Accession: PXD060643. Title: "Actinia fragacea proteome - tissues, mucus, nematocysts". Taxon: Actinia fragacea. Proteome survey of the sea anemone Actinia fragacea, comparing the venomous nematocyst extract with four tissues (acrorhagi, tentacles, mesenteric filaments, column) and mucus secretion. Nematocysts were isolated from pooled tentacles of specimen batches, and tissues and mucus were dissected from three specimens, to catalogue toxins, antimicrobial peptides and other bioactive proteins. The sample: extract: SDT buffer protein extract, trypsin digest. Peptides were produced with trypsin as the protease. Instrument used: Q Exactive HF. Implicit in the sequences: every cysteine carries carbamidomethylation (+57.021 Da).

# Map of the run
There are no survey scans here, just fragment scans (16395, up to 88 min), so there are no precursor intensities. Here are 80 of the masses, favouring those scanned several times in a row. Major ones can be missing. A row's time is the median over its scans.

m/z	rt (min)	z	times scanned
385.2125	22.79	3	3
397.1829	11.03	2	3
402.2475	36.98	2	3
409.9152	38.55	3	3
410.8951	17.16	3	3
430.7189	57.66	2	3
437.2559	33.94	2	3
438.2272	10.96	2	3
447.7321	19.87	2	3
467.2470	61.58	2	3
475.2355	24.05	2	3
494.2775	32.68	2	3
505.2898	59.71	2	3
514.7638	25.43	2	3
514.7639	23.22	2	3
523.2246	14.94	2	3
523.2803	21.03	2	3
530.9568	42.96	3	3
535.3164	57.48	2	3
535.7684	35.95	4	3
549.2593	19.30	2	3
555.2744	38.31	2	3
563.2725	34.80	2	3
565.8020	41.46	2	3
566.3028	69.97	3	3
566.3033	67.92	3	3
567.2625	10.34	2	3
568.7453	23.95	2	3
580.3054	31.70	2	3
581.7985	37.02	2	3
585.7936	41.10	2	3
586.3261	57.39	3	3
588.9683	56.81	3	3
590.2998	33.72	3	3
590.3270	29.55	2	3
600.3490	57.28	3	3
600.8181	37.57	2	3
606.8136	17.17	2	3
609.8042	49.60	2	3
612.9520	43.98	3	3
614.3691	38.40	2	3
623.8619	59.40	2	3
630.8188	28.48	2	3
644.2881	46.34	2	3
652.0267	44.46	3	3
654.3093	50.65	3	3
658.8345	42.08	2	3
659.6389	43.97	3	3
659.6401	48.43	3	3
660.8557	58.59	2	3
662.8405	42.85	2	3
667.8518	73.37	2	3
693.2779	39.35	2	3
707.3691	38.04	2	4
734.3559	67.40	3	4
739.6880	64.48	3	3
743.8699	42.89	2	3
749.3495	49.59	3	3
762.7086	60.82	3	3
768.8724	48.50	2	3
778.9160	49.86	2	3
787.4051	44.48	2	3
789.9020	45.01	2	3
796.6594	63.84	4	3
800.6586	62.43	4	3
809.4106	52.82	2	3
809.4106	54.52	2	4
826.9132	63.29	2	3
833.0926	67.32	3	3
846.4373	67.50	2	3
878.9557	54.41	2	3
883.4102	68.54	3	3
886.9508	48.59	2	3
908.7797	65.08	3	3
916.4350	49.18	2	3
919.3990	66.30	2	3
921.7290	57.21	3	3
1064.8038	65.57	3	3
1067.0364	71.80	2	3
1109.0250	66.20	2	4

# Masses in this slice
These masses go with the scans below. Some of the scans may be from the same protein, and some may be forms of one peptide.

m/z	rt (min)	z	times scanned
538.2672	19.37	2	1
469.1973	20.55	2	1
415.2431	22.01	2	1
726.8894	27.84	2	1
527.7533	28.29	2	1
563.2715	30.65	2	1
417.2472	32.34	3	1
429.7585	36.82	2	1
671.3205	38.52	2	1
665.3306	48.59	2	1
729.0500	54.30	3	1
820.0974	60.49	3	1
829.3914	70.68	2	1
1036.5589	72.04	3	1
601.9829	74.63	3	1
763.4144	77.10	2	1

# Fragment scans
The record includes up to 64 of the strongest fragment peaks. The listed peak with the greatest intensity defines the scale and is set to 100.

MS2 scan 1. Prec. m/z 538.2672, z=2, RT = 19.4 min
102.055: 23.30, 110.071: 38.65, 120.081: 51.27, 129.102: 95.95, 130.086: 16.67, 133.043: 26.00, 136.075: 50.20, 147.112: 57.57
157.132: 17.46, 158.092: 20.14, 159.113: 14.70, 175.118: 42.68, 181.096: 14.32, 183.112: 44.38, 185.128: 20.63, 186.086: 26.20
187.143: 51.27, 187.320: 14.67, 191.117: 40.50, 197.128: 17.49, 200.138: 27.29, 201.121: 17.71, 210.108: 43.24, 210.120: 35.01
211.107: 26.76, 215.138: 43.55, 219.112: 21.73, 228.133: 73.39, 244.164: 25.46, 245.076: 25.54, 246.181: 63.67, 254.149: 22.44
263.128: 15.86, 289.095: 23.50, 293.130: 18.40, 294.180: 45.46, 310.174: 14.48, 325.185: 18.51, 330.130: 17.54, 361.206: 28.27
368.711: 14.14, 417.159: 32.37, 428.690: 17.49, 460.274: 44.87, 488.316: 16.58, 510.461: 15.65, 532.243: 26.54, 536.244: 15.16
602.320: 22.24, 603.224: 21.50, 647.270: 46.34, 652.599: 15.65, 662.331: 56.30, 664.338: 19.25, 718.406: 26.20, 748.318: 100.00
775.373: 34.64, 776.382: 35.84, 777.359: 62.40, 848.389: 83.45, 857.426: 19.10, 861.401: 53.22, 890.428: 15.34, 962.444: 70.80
Best candidate: LNADSDVDVK
Certainty: almost certain, 99%
Close rivals: nothing close
Assigned peaks: y1-H2O = 129.102; y8 = 848.389; b2 = 228.133; y9 = 962.444; y2 = 246.181; y7 = 777.359; y1 = 147.112; y6 = 662.331; y4 = 460.274; b2-H2O = 210.120; internal-DSDV = 417.159; y3 = 361.206; a2 = 200.138; b2-NH3 = 211.107; internal-DVD = 330.130; y1-NH3 = 130.086

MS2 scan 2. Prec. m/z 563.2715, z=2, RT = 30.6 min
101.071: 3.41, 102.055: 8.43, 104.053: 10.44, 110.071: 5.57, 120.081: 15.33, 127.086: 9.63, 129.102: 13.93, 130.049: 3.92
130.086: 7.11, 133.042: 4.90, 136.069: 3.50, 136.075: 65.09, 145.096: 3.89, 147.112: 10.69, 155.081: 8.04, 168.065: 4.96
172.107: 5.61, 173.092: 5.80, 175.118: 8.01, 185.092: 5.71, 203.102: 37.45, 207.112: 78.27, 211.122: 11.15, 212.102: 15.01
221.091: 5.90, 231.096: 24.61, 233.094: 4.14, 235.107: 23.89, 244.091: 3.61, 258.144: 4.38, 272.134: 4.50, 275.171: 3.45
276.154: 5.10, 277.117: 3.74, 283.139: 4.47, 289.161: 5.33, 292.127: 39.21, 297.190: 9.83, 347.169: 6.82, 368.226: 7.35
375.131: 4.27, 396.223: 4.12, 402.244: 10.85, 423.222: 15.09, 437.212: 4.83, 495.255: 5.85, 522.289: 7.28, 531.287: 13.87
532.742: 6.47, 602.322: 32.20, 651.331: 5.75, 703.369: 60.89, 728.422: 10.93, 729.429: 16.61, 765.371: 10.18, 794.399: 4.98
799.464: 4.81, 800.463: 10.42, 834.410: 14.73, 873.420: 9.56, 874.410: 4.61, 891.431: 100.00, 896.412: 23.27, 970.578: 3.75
Best candidate: AYGMTAELNR
Certainty: almost certain, 99%
Close rivals: nothing close
Assigned peaks: y8 = 891.431; a2 = 207.112; imm Y = 136.075; y6 = 703.369; b3 = 292.127; y5 = 602.322; b2 = 235.107; y7 = 834.410; y4 = 531.287; y3 = 402.244; imm M = 104.053; y8-H2O = 873.420; imm E = 102.055; y1 = 175.118; internal-YG = 221.091; internal-TA = 173.092; y2 = 289.161; y8-H2O++ = 437.212; y8-NH3 = 874.410; y2-NH3 = 272.134; internal-MT = 233.094; internal-TA-CO = 145.096
Looks chimeric with: GPGLAPTGVVAGK (2+), giving y1 = 147.112; b2 = 155.081; b3 = 212.102; y3 = 275.171; b5 = 396.223; y8 = 728.422; y9 = 799.464

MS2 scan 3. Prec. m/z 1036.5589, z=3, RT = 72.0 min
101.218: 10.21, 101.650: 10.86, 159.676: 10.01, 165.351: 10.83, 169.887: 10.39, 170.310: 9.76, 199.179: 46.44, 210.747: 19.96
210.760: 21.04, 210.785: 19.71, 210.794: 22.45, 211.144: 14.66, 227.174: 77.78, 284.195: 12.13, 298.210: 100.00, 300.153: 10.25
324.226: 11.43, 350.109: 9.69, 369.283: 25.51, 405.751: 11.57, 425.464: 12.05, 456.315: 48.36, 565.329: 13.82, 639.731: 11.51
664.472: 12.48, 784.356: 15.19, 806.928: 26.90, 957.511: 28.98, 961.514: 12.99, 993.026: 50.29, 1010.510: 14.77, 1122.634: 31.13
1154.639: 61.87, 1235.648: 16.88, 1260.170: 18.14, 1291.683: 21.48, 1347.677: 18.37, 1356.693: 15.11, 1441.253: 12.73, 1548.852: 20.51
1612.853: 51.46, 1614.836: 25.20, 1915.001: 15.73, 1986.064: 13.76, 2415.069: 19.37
Best candidate: ILAVENCPLIASTLPNEDKEALLM(+15.99)PIVK
Certainty: highly likely, 90%
Close rivals: nothing close
Assigned peaks: b3 = 298.210; b2 = 227.174; y21++ = 1154.639; y14 = 1612.853; y18++ = 993.026; y4 = 456.315; a2 = 199.179; y21-CH4SO++ = 1122.634; y17++ = 957.511; y14++ = 806.928; y23++ = 1291.683; y14-CH4SO = 1548.852; y24-NH3++ = 1347.677; internal-PL = 211.144; y26++ = 1441.253; internal-LAV = 284.195; internal-PLI = 324.226; internal-AVE = 300.153

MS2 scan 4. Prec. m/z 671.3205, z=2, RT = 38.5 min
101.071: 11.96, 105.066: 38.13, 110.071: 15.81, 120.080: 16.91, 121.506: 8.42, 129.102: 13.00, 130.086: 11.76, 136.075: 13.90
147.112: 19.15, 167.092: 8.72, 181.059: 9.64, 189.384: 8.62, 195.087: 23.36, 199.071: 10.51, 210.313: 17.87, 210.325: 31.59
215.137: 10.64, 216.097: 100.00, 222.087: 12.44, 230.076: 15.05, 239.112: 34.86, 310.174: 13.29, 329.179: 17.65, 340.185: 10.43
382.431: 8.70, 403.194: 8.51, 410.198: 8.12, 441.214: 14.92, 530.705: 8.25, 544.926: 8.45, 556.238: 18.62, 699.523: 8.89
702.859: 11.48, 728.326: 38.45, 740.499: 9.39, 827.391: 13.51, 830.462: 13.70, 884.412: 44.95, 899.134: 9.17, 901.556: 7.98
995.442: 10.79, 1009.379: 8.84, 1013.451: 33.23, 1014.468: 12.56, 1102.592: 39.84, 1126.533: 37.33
Best candidate: SQLEDLQMSYK
Certainty: almost certain, 98%
Close rivals: nothing close
Assigned peaks: b2 = 216.097; y7 = 884.412; y9 = 1126.533; y8 = 1013.451; y1 = 147.112; b3 = 329.179; imm Y = 136.075; y2 = 310.174; y1-H2O = 129.102; imm Q = 101.071; y1-NH3 = 130.086; y8-H2O = 995.442; b2-NH3 = 199.071

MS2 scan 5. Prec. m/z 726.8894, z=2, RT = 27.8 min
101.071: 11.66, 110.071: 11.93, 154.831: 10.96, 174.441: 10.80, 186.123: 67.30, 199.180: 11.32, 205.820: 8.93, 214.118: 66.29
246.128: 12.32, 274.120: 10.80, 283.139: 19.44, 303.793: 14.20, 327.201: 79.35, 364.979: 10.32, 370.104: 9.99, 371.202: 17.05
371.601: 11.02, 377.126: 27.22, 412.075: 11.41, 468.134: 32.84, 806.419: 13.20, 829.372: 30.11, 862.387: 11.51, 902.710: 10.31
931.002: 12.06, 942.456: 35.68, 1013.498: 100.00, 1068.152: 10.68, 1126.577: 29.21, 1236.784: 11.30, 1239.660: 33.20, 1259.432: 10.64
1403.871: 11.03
Best candidate: NVLIAINESQHSK
Certainty: highly likely, 90%
Close rivals: nothing close
Assigned peaks: y9 = 1013.498; b3 = 327.201; a2 = 186.123; b2 = 214.118; y8 = 942.456; y11 = 1239.660; y7 = 829.372; y10 = 1126.577; y3 = 371.202; imm H = 110.071; imm Q = 101.071

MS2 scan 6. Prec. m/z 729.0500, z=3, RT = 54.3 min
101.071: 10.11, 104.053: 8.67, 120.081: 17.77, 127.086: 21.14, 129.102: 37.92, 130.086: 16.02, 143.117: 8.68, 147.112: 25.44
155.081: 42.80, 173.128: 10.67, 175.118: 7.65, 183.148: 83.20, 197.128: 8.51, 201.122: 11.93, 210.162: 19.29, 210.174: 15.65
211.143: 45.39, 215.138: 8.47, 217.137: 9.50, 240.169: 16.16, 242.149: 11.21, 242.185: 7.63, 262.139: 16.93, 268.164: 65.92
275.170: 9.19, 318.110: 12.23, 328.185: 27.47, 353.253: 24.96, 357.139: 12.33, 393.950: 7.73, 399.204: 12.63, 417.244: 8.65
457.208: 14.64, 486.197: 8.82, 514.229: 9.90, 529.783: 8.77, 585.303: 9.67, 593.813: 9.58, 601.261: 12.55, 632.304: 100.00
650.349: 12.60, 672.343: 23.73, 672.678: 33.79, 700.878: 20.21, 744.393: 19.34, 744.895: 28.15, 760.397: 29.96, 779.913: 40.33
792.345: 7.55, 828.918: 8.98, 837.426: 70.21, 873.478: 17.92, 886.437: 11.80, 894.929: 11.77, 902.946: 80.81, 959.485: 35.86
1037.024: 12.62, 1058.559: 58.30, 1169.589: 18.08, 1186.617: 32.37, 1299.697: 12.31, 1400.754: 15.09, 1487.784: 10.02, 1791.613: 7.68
Best candidate: IGPLMDASTIQGQIKPCLDK
Certainty: almost certain, 99%
Close rivals: nothing close
Assigned peaks: y5 = 632.304; internal-PL-CO = 183.148; y16++ = 902.946; y15++ = 837.426; b3 = 268.164; y9 = 1058.559; internal-PL = 211.143; internal-GP = 155.081; y14++ = 779.913; y1-H2O = 129.102; y17++ = 959.485; y18+++ iso1 = 672.678; y10 = 1186.617; y6 = 760.397; y13++ iso1 = 744.895; y1 = 147.112; y18+++ = 672.343; internal-GP-CO = 127.086; y12++ = 700.878; y13++ = 744.393; y10-NH3 = 1169.589; y7 = 873.478; y2 = 262.139; a3 = 240.169; y1-NH3 = 130.086; y12 = 1400.754; internal-PLMD = 457.208; internal-GPLM = 399.204; y11++ = 650.349; y11 = 1299.697; internal-MDA = 318.110; b9 = 886.437; internal-IQ = 242.149; imm Q = 101.071; y13 = 1487.784; y10-NH3++ = 585.303; y10++ = 593.813; y15-NH3++ = 828.918; internal-PCLD = 486.197; y9++ = 529.783; a2 = 143.117; imm M = 104.053; internal-TI-H2O = 197.128; internal-TI = 215.138; internal-IK = 242.185

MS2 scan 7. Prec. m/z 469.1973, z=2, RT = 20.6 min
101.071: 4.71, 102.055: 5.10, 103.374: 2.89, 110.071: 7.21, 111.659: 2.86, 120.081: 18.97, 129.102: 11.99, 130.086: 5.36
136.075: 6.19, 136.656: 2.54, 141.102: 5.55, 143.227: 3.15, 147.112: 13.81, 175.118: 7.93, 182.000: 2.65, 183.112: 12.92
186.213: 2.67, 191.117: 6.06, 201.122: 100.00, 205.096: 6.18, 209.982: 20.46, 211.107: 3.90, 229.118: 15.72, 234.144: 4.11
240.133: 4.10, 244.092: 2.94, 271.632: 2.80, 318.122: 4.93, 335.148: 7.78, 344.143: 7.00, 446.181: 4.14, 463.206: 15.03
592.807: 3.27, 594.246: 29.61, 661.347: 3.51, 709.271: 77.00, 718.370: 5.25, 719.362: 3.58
Best candidate: DLDMQCR
Certainty: almost certain, 99%
Close rivals: nothing close
Assigned peaks: a2 = 201.122; y5 = 709.271; y4 = 594.246; b2 = 229.118; y3 = 463.206; y1 = 175.118; y2 = 335.148; b3 = 344.143; y2-NH3 = 318.122; imm Q = 101.071; y3-NH3 = 446.181; b2-H2O = 211.107

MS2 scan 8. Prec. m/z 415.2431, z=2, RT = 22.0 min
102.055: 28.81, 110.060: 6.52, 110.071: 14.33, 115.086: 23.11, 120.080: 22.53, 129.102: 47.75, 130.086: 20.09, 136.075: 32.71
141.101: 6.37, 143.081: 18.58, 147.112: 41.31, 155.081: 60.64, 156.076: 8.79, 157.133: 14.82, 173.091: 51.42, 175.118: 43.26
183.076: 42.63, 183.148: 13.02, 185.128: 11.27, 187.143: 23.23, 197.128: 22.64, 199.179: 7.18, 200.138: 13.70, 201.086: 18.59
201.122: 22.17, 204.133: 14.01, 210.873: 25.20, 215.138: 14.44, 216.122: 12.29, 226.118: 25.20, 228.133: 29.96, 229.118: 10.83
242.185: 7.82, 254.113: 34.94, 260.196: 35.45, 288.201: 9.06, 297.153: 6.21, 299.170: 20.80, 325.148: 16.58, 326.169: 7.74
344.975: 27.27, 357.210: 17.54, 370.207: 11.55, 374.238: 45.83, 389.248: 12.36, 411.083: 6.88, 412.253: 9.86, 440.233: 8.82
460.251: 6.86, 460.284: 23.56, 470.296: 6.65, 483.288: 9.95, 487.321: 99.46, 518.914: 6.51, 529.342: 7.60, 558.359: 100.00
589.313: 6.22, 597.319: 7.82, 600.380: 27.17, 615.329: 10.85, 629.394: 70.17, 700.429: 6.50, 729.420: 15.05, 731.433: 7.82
Best candidate: EAAALNLK
Certainty: almost certain, 99%
Close rivals: nothing close
Assigned peaks: y5 = 558.359; y4 = 487.321; y6 = 629.394; a2 = 173.091; y1-H2O = 129.102; y3 = 374.238; b2-H2O = 183.076; y1 = 147.112; y2 = 260.196; b3-H2O = 254.113; internal-LN = 228.133; a1 = 102.055; internal-AA-CO = 115.086; internal-ALN = 299.170; y1-NH3 = 130.086; b2 = 201.086; internal-AA = 143.081; y3-NH3 = 357.210; b4-H2O = 325.148; internal-AL-CO = 157.133; internal-LN-CO = 200.138; internal-AALN = 370.207; internal-AL = 185.128; internal-ALNL = 412.253; y2-H2O = 242.185; y4-NH3 = 470.296; y7 = 700.429

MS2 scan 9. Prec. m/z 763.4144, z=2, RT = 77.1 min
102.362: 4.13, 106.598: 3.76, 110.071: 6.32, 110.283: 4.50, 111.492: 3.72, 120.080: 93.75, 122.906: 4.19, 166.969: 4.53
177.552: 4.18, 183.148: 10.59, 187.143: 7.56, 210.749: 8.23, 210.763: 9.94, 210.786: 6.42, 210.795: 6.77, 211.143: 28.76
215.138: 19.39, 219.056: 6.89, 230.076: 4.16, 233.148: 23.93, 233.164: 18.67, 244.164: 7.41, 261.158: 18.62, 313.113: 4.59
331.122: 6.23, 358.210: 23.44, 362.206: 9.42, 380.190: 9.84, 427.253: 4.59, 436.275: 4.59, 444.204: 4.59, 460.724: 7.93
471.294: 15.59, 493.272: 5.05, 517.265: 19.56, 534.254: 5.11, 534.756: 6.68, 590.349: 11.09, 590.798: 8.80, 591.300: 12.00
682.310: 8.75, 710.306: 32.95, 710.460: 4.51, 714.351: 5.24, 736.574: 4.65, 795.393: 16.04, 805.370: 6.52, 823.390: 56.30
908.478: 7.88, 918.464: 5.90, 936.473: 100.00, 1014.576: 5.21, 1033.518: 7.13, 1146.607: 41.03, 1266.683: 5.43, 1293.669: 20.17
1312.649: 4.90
Best candidate: DNTIEHLLPLFLT
Certainty: almost certain, 99%
Close rivals: nothing close
Assigned peaks: b8 = 936.473; imm F = 120.080; b7 = 823.390; b10 = 1146.607; b6 = 710.306; internal-LP = 211.143; y2 = 233.148; internal-PLF = 358.210; b11 = 1293.669; b9++ = 517.265; y2-H2O = 215.138; internal-LF-CO = 233.164; internal-LF = 261.158; a7 = 795.393; internal-LPLF = 471.294; y5 = 590.349; internal-LP-CO = 183.148; internal-IEH = 380.190; y3-H2O = 362.206; a6 = 682.310; a8 = 908.478; b9 = 1033.518; b7-H2O = 805.370; imm H = 110.071; b3 = 331.122; b8-H2O = 918.464; internal-IEHL = 493.272; b3-H2O = 313.113; b4 = 444.204; b2 = 230.076

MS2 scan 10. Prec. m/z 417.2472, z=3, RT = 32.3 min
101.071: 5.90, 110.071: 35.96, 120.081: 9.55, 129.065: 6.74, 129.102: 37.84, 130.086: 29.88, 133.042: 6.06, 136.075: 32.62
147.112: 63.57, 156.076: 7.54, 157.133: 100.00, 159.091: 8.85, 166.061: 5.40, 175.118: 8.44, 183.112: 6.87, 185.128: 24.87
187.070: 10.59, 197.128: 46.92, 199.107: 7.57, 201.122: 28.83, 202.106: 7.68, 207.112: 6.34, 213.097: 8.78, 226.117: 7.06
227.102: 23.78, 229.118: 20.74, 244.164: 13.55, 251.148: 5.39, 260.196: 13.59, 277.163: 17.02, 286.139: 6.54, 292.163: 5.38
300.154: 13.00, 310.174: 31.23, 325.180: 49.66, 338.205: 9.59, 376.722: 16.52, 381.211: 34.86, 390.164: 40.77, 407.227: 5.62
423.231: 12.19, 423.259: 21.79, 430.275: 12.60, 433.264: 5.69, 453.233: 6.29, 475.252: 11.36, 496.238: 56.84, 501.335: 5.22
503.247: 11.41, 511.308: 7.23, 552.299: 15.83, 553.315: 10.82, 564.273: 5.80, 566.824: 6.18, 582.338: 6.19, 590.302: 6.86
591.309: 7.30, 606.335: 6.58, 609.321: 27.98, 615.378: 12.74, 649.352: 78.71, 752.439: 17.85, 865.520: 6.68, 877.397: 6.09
Best candidate: VEGVIHNLQLK
Certainty: almost certain, 99%
Close rivals: nothing close
Assigned peaks: y1 = 147.112; y1-H2O = 129.102; imm H = 110.071; y1-NH3 = 130.086; a2 = 201.122; b2 = 229.118; y6 = 752.439; y6++ = 376.722; y2 = 260.196; y5 = 615.378; b8-NH3++ = 423.231; y9++ = 511.308; y7 = 865.520; b3 = 286.139; y10-H2O++ = 566.824; imm Q = 101.071; y7++ = 433.264; y4 = 501.335

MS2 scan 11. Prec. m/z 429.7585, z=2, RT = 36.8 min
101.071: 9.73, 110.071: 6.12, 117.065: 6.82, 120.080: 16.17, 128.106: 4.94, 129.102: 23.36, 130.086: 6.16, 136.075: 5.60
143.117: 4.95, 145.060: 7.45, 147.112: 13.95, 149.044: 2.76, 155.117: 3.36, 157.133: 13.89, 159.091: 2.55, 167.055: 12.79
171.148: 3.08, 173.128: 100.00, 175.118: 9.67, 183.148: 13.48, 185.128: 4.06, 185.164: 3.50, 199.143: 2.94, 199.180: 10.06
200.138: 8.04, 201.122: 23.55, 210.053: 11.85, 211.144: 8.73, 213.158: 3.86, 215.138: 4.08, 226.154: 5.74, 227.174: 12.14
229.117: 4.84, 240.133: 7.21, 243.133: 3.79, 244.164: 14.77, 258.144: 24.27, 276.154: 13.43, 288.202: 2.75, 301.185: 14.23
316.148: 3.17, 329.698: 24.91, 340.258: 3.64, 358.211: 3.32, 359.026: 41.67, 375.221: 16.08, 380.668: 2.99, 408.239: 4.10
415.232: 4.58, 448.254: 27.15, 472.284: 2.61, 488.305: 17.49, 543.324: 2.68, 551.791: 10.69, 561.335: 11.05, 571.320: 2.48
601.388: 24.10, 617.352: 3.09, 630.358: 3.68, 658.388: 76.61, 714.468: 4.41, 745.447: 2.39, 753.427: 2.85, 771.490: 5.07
Best candidate: TVPLFGPK
Certainty: highly likely, 95%
Close rivals: nothing close
Assigned peaks: a2 = 173.128; y6 = 658.388; y4 = 448.254; y6++ = 329.698; b2 = 201.122; y1-H2O = 129.102; imm F = 120.080; y2 = 244.164; y3 = 301.185; y1 = 147.112; internal-PL-CO = 183.148; y5 = 561.335; internal-PL = 211.144; y1-NH3 = 130.086; y2-H2O = 226.154; internal-PLFG = 415.232; internal-PLF = 358.211

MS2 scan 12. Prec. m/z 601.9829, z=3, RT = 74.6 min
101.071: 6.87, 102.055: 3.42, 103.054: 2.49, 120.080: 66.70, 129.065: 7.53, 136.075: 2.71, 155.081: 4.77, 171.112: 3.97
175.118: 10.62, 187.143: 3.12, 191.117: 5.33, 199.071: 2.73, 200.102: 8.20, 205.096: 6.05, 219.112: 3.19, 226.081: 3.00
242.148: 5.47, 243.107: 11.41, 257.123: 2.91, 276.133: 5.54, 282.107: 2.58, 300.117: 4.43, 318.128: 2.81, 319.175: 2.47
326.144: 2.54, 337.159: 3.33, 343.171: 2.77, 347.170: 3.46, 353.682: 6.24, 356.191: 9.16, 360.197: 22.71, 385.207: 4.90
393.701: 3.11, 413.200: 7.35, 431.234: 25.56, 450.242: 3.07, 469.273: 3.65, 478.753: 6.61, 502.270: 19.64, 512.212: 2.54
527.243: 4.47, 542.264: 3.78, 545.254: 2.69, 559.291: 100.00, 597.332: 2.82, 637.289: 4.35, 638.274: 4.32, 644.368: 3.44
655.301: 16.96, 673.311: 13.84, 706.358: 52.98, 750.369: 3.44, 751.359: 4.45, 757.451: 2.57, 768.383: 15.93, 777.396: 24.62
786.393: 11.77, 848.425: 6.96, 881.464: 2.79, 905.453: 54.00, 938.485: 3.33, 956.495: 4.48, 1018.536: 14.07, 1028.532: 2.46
Best candidate: ESTINQLIGAAFGAAGQR
Certainty: almost certain, 99%
Close rivals: nothing close
Assigned peaks: y6 = 559.291; imm F = 120.080; y10 = 905.453; y7 = 706.358; y4 = 431.234; y8 = 777.396; y3 = 360.197; y5 = 502.270; b6-H2O = 655.301; b7-H2O = 768.383; y11 = 1018.536; b6 = 673.311; b7 = 786.393; internal-NQ = 243.107; y1 = 175.118; internal-INQ = 356.191; internal-GAA = 200.102; internal-GA = 129.065; b4-H2O = 413.200; y9 = 848.425; imm Q = 101.071; y7++ = 353.682; internal-FG = 205.096; internal-AFG = 276.133; internal-QL = 242.148; internal-AF-CO = 191.117; b9 = 956.495; b5-H2O = 527.243; b3-H2O = 300.117; internal-IG = 171.112; y6-NH3 = 542.264; internal-INQL = 469.273; internal-GAAF = 347.170; a1 = 102.055; b9-H2O = 938.485; internal-AF = 219.112; internal-AGQ = 257.123; b3 = 318.128; b8-H2O = 881.464; y3-NH3 = 343.171; b2-H2O = 199.071; b5 = 545.254

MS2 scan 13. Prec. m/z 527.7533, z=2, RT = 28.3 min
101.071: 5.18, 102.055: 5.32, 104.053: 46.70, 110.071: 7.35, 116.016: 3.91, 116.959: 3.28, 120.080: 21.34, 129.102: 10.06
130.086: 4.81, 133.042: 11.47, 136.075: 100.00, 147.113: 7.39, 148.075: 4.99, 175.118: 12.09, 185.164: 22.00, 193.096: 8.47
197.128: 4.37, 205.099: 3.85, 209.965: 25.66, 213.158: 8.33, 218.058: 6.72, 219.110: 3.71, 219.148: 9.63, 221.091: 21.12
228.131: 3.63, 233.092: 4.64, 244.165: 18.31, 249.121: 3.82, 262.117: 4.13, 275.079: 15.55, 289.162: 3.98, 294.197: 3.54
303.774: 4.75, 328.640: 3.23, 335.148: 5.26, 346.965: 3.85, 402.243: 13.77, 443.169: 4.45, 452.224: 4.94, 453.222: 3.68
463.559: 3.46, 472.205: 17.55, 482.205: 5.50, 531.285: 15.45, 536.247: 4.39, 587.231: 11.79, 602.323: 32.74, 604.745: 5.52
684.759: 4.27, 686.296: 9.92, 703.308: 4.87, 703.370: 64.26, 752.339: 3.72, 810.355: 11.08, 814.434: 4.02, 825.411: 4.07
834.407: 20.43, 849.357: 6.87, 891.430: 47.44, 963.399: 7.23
Relative to scan 2, this peptide measures about 71.04 Da lighter. Shared peaks include that scan's y1, y2, y3, y4, y5, y6, y7 and y8. Moved by the same mass: that scan's b3 to 221.091 (b2 here).
Best candidate: YGMTAELNR
Certainty: almost certain, 99%
Close rivals: nothing close
Assigned peaks: imm Y = 136.075; y6 = 703.370; y8 = 891.430; imm M = 104.053; y5 = 602.323; b2 = 221.091; y7 = 834.407; y4 = 531.285; y3 = 402.243; y1 = 175.118; a2 = 193.096; imm E = 102.055; internal-MT = 233.092; y2 = 289.162; internal-MT-CO = 205.099; internal-LN = 228.131

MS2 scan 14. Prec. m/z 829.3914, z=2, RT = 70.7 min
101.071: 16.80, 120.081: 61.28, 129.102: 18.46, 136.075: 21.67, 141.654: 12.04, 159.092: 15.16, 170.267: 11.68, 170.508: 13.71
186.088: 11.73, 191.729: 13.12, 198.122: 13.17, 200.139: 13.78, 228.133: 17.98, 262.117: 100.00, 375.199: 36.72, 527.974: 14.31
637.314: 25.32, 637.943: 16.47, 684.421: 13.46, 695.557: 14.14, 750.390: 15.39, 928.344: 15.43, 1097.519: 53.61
Best candidate: FNLWDSELEYVDK
Certainty: highly likely, 90%
Close rivals: nothing close
Assigned peaks: b2 = 262.117; imm F = 120.081; y9 = 1097.519; b3 = 375.199; imm Y = 136.075; y1-H2O = 129.102; internal-NL = 228.133; imm W = 159.092; internal-NL-CO = 200.139

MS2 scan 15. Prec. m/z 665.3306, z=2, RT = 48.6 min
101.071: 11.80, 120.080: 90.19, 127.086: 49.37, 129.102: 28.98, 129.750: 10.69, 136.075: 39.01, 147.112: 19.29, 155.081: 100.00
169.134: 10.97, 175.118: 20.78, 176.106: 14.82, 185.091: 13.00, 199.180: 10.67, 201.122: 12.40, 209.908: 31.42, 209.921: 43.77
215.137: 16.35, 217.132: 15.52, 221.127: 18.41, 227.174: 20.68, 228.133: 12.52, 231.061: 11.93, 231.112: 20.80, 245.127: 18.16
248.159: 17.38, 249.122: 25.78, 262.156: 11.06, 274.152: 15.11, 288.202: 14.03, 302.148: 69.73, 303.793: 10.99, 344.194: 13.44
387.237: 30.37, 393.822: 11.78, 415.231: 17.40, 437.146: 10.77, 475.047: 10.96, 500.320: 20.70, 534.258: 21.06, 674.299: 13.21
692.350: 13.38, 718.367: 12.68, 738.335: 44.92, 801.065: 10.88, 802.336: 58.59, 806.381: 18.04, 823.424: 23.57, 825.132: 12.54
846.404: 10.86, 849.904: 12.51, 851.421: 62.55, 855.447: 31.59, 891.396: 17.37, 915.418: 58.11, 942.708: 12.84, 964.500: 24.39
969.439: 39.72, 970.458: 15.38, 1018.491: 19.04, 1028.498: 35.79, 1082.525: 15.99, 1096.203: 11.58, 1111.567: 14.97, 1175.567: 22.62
Best candidate: GPFLLEM(+15.99)STYR
Certainty: almost certain, 99%
Close rivals: nothing close
Assigned peaks: b2 = 155.081; imm F = 120.080; b3 = 302.148; y7-CH4SO = 851.421; y6 = 802.336; y7 = 915.418; a2 = 127.086; y6-CH4SO = 738.335; imm Y = 136.075; y8 = 1028.498; a4 = 387.237; y8-CH4SO = 964.500; y9 = 1175.567; y1 = 175.118; b4 = 415.231; a3 = 274.152; y9-CH4SO = 1111.567

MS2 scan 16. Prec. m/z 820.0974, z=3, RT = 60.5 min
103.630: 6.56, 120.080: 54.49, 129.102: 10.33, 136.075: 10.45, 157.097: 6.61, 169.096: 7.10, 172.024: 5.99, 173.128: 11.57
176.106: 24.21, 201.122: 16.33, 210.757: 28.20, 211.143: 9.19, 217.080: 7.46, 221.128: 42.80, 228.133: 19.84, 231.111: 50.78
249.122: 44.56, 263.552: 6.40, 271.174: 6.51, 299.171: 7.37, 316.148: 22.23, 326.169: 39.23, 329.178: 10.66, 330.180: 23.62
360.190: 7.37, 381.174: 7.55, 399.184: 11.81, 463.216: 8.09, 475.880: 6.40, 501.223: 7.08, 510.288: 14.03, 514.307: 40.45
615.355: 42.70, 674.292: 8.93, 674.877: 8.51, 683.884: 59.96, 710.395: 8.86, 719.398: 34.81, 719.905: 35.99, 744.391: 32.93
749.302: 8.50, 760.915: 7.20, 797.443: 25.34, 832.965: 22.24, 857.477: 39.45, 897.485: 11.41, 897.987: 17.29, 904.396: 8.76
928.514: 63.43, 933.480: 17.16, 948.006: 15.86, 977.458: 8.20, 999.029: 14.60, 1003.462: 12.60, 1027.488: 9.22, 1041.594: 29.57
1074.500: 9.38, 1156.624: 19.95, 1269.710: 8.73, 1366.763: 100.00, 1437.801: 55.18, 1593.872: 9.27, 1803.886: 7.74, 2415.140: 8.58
Best candidate: unidentified

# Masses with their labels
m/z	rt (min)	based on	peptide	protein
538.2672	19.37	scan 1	LNADSDVDVK	Serine/threonine-protein phosphatase 2A 65 kDa regulatory subunit A alpha isoform-like (A0A6P8IC47)
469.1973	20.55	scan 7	DLDMQCR	Calponin-1-like (A0A6P8ILU0)
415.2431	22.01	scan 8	EAAALNLK	Serine/threonine-protein phosphatase 2A 65 kDa regulatory subunit A alpha isoform-like (A0A6P8IC47)
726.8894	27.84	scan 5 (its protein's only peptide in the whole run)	NVLIAINESQHSK	Uncharacterized protein LOC116298953 (A0A6P8IDD3) (rests on one peptide)
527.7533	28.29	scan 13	YGMTAELNR	Calponin-1-like (A0A6P8ILU0)
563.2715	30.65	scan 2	AYGMTAELNR	Calponin-1-like (A0A6P8ILU0)
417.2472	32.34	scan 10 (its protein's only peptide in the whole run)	VEGVIHNLQLK	Uncharacterized protein LOC116299310 (A0A6P8I742) (rests on one peptide)
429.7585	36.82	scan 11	TVPLFGPK	Calponin-1-like (A0A6P8ILU0)
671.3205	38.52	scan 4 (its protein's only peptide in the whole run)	SQLEDLQMSYK	FYVE and coiled-coil domain-containing protein 1-like (A0A6P8I5C4) (rests on one peptide)
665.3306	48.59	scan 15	GPFLLEM(+15.99)STYR	Pyruvate dehydrogenase E1 component subunit alpha (A0A6P8HRK4)
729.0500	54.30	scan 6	IGPLMDASTIQGQIKPCLDK	Serine/threonine-protein phosphatase 2A 65 kDa regulatory subunit A alpha isoform-like (A0A6P8IC47)
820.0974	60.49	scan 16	not assigned	-
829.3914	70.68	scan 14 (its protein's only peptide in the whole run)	FNLWDSELEYVDK	Protein farnesyltransferase/geranylgeranyltransferase type-1 subunit alpha (A0A6P8J3W0) (rests on one peptide)
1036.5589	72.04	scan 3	ILAVENCPLIASTLPNEDKEALLM(+15.99)PIVK	Serine/threonine-protein phosphatase 2A 65 kDa regulatory subunit A alpha isoform-like (A0A6P8IC47)
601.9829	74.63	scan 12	ESTINQLIGAAFGAAGQR	methylmalonate-semialdehyde dehydrogenase (CoA acylating) (A0A6P8IA40)
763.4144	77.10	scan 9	DNTIEHLLPLFLT	Serine/threonine-protein phosphatase 2A 65 kDa regulatory subunit A alpha isoform-like (A0A6P8IC47)

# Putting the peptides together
- Scans 1, 3, 6, 8 and 9: 5 peptides of Serine/threonine-protein phosphatase 2A 65 kDa regulatory subunit A alpha isoform-like (LOC116298252, A0A6P8IC47, Actinia tenebrosa). These scans cover residues 222-249, 359-371, 460-467 and 547-576 of its 586 residues.
- Scans 2, 7, 11 and 13: 4 peptides of Calponin-1-like (LOC116302596, A0A6P8ILU0, Actinia tenebrosa). These scans cover residues 14-23, 32-38 and 155-162 of its 182 residues.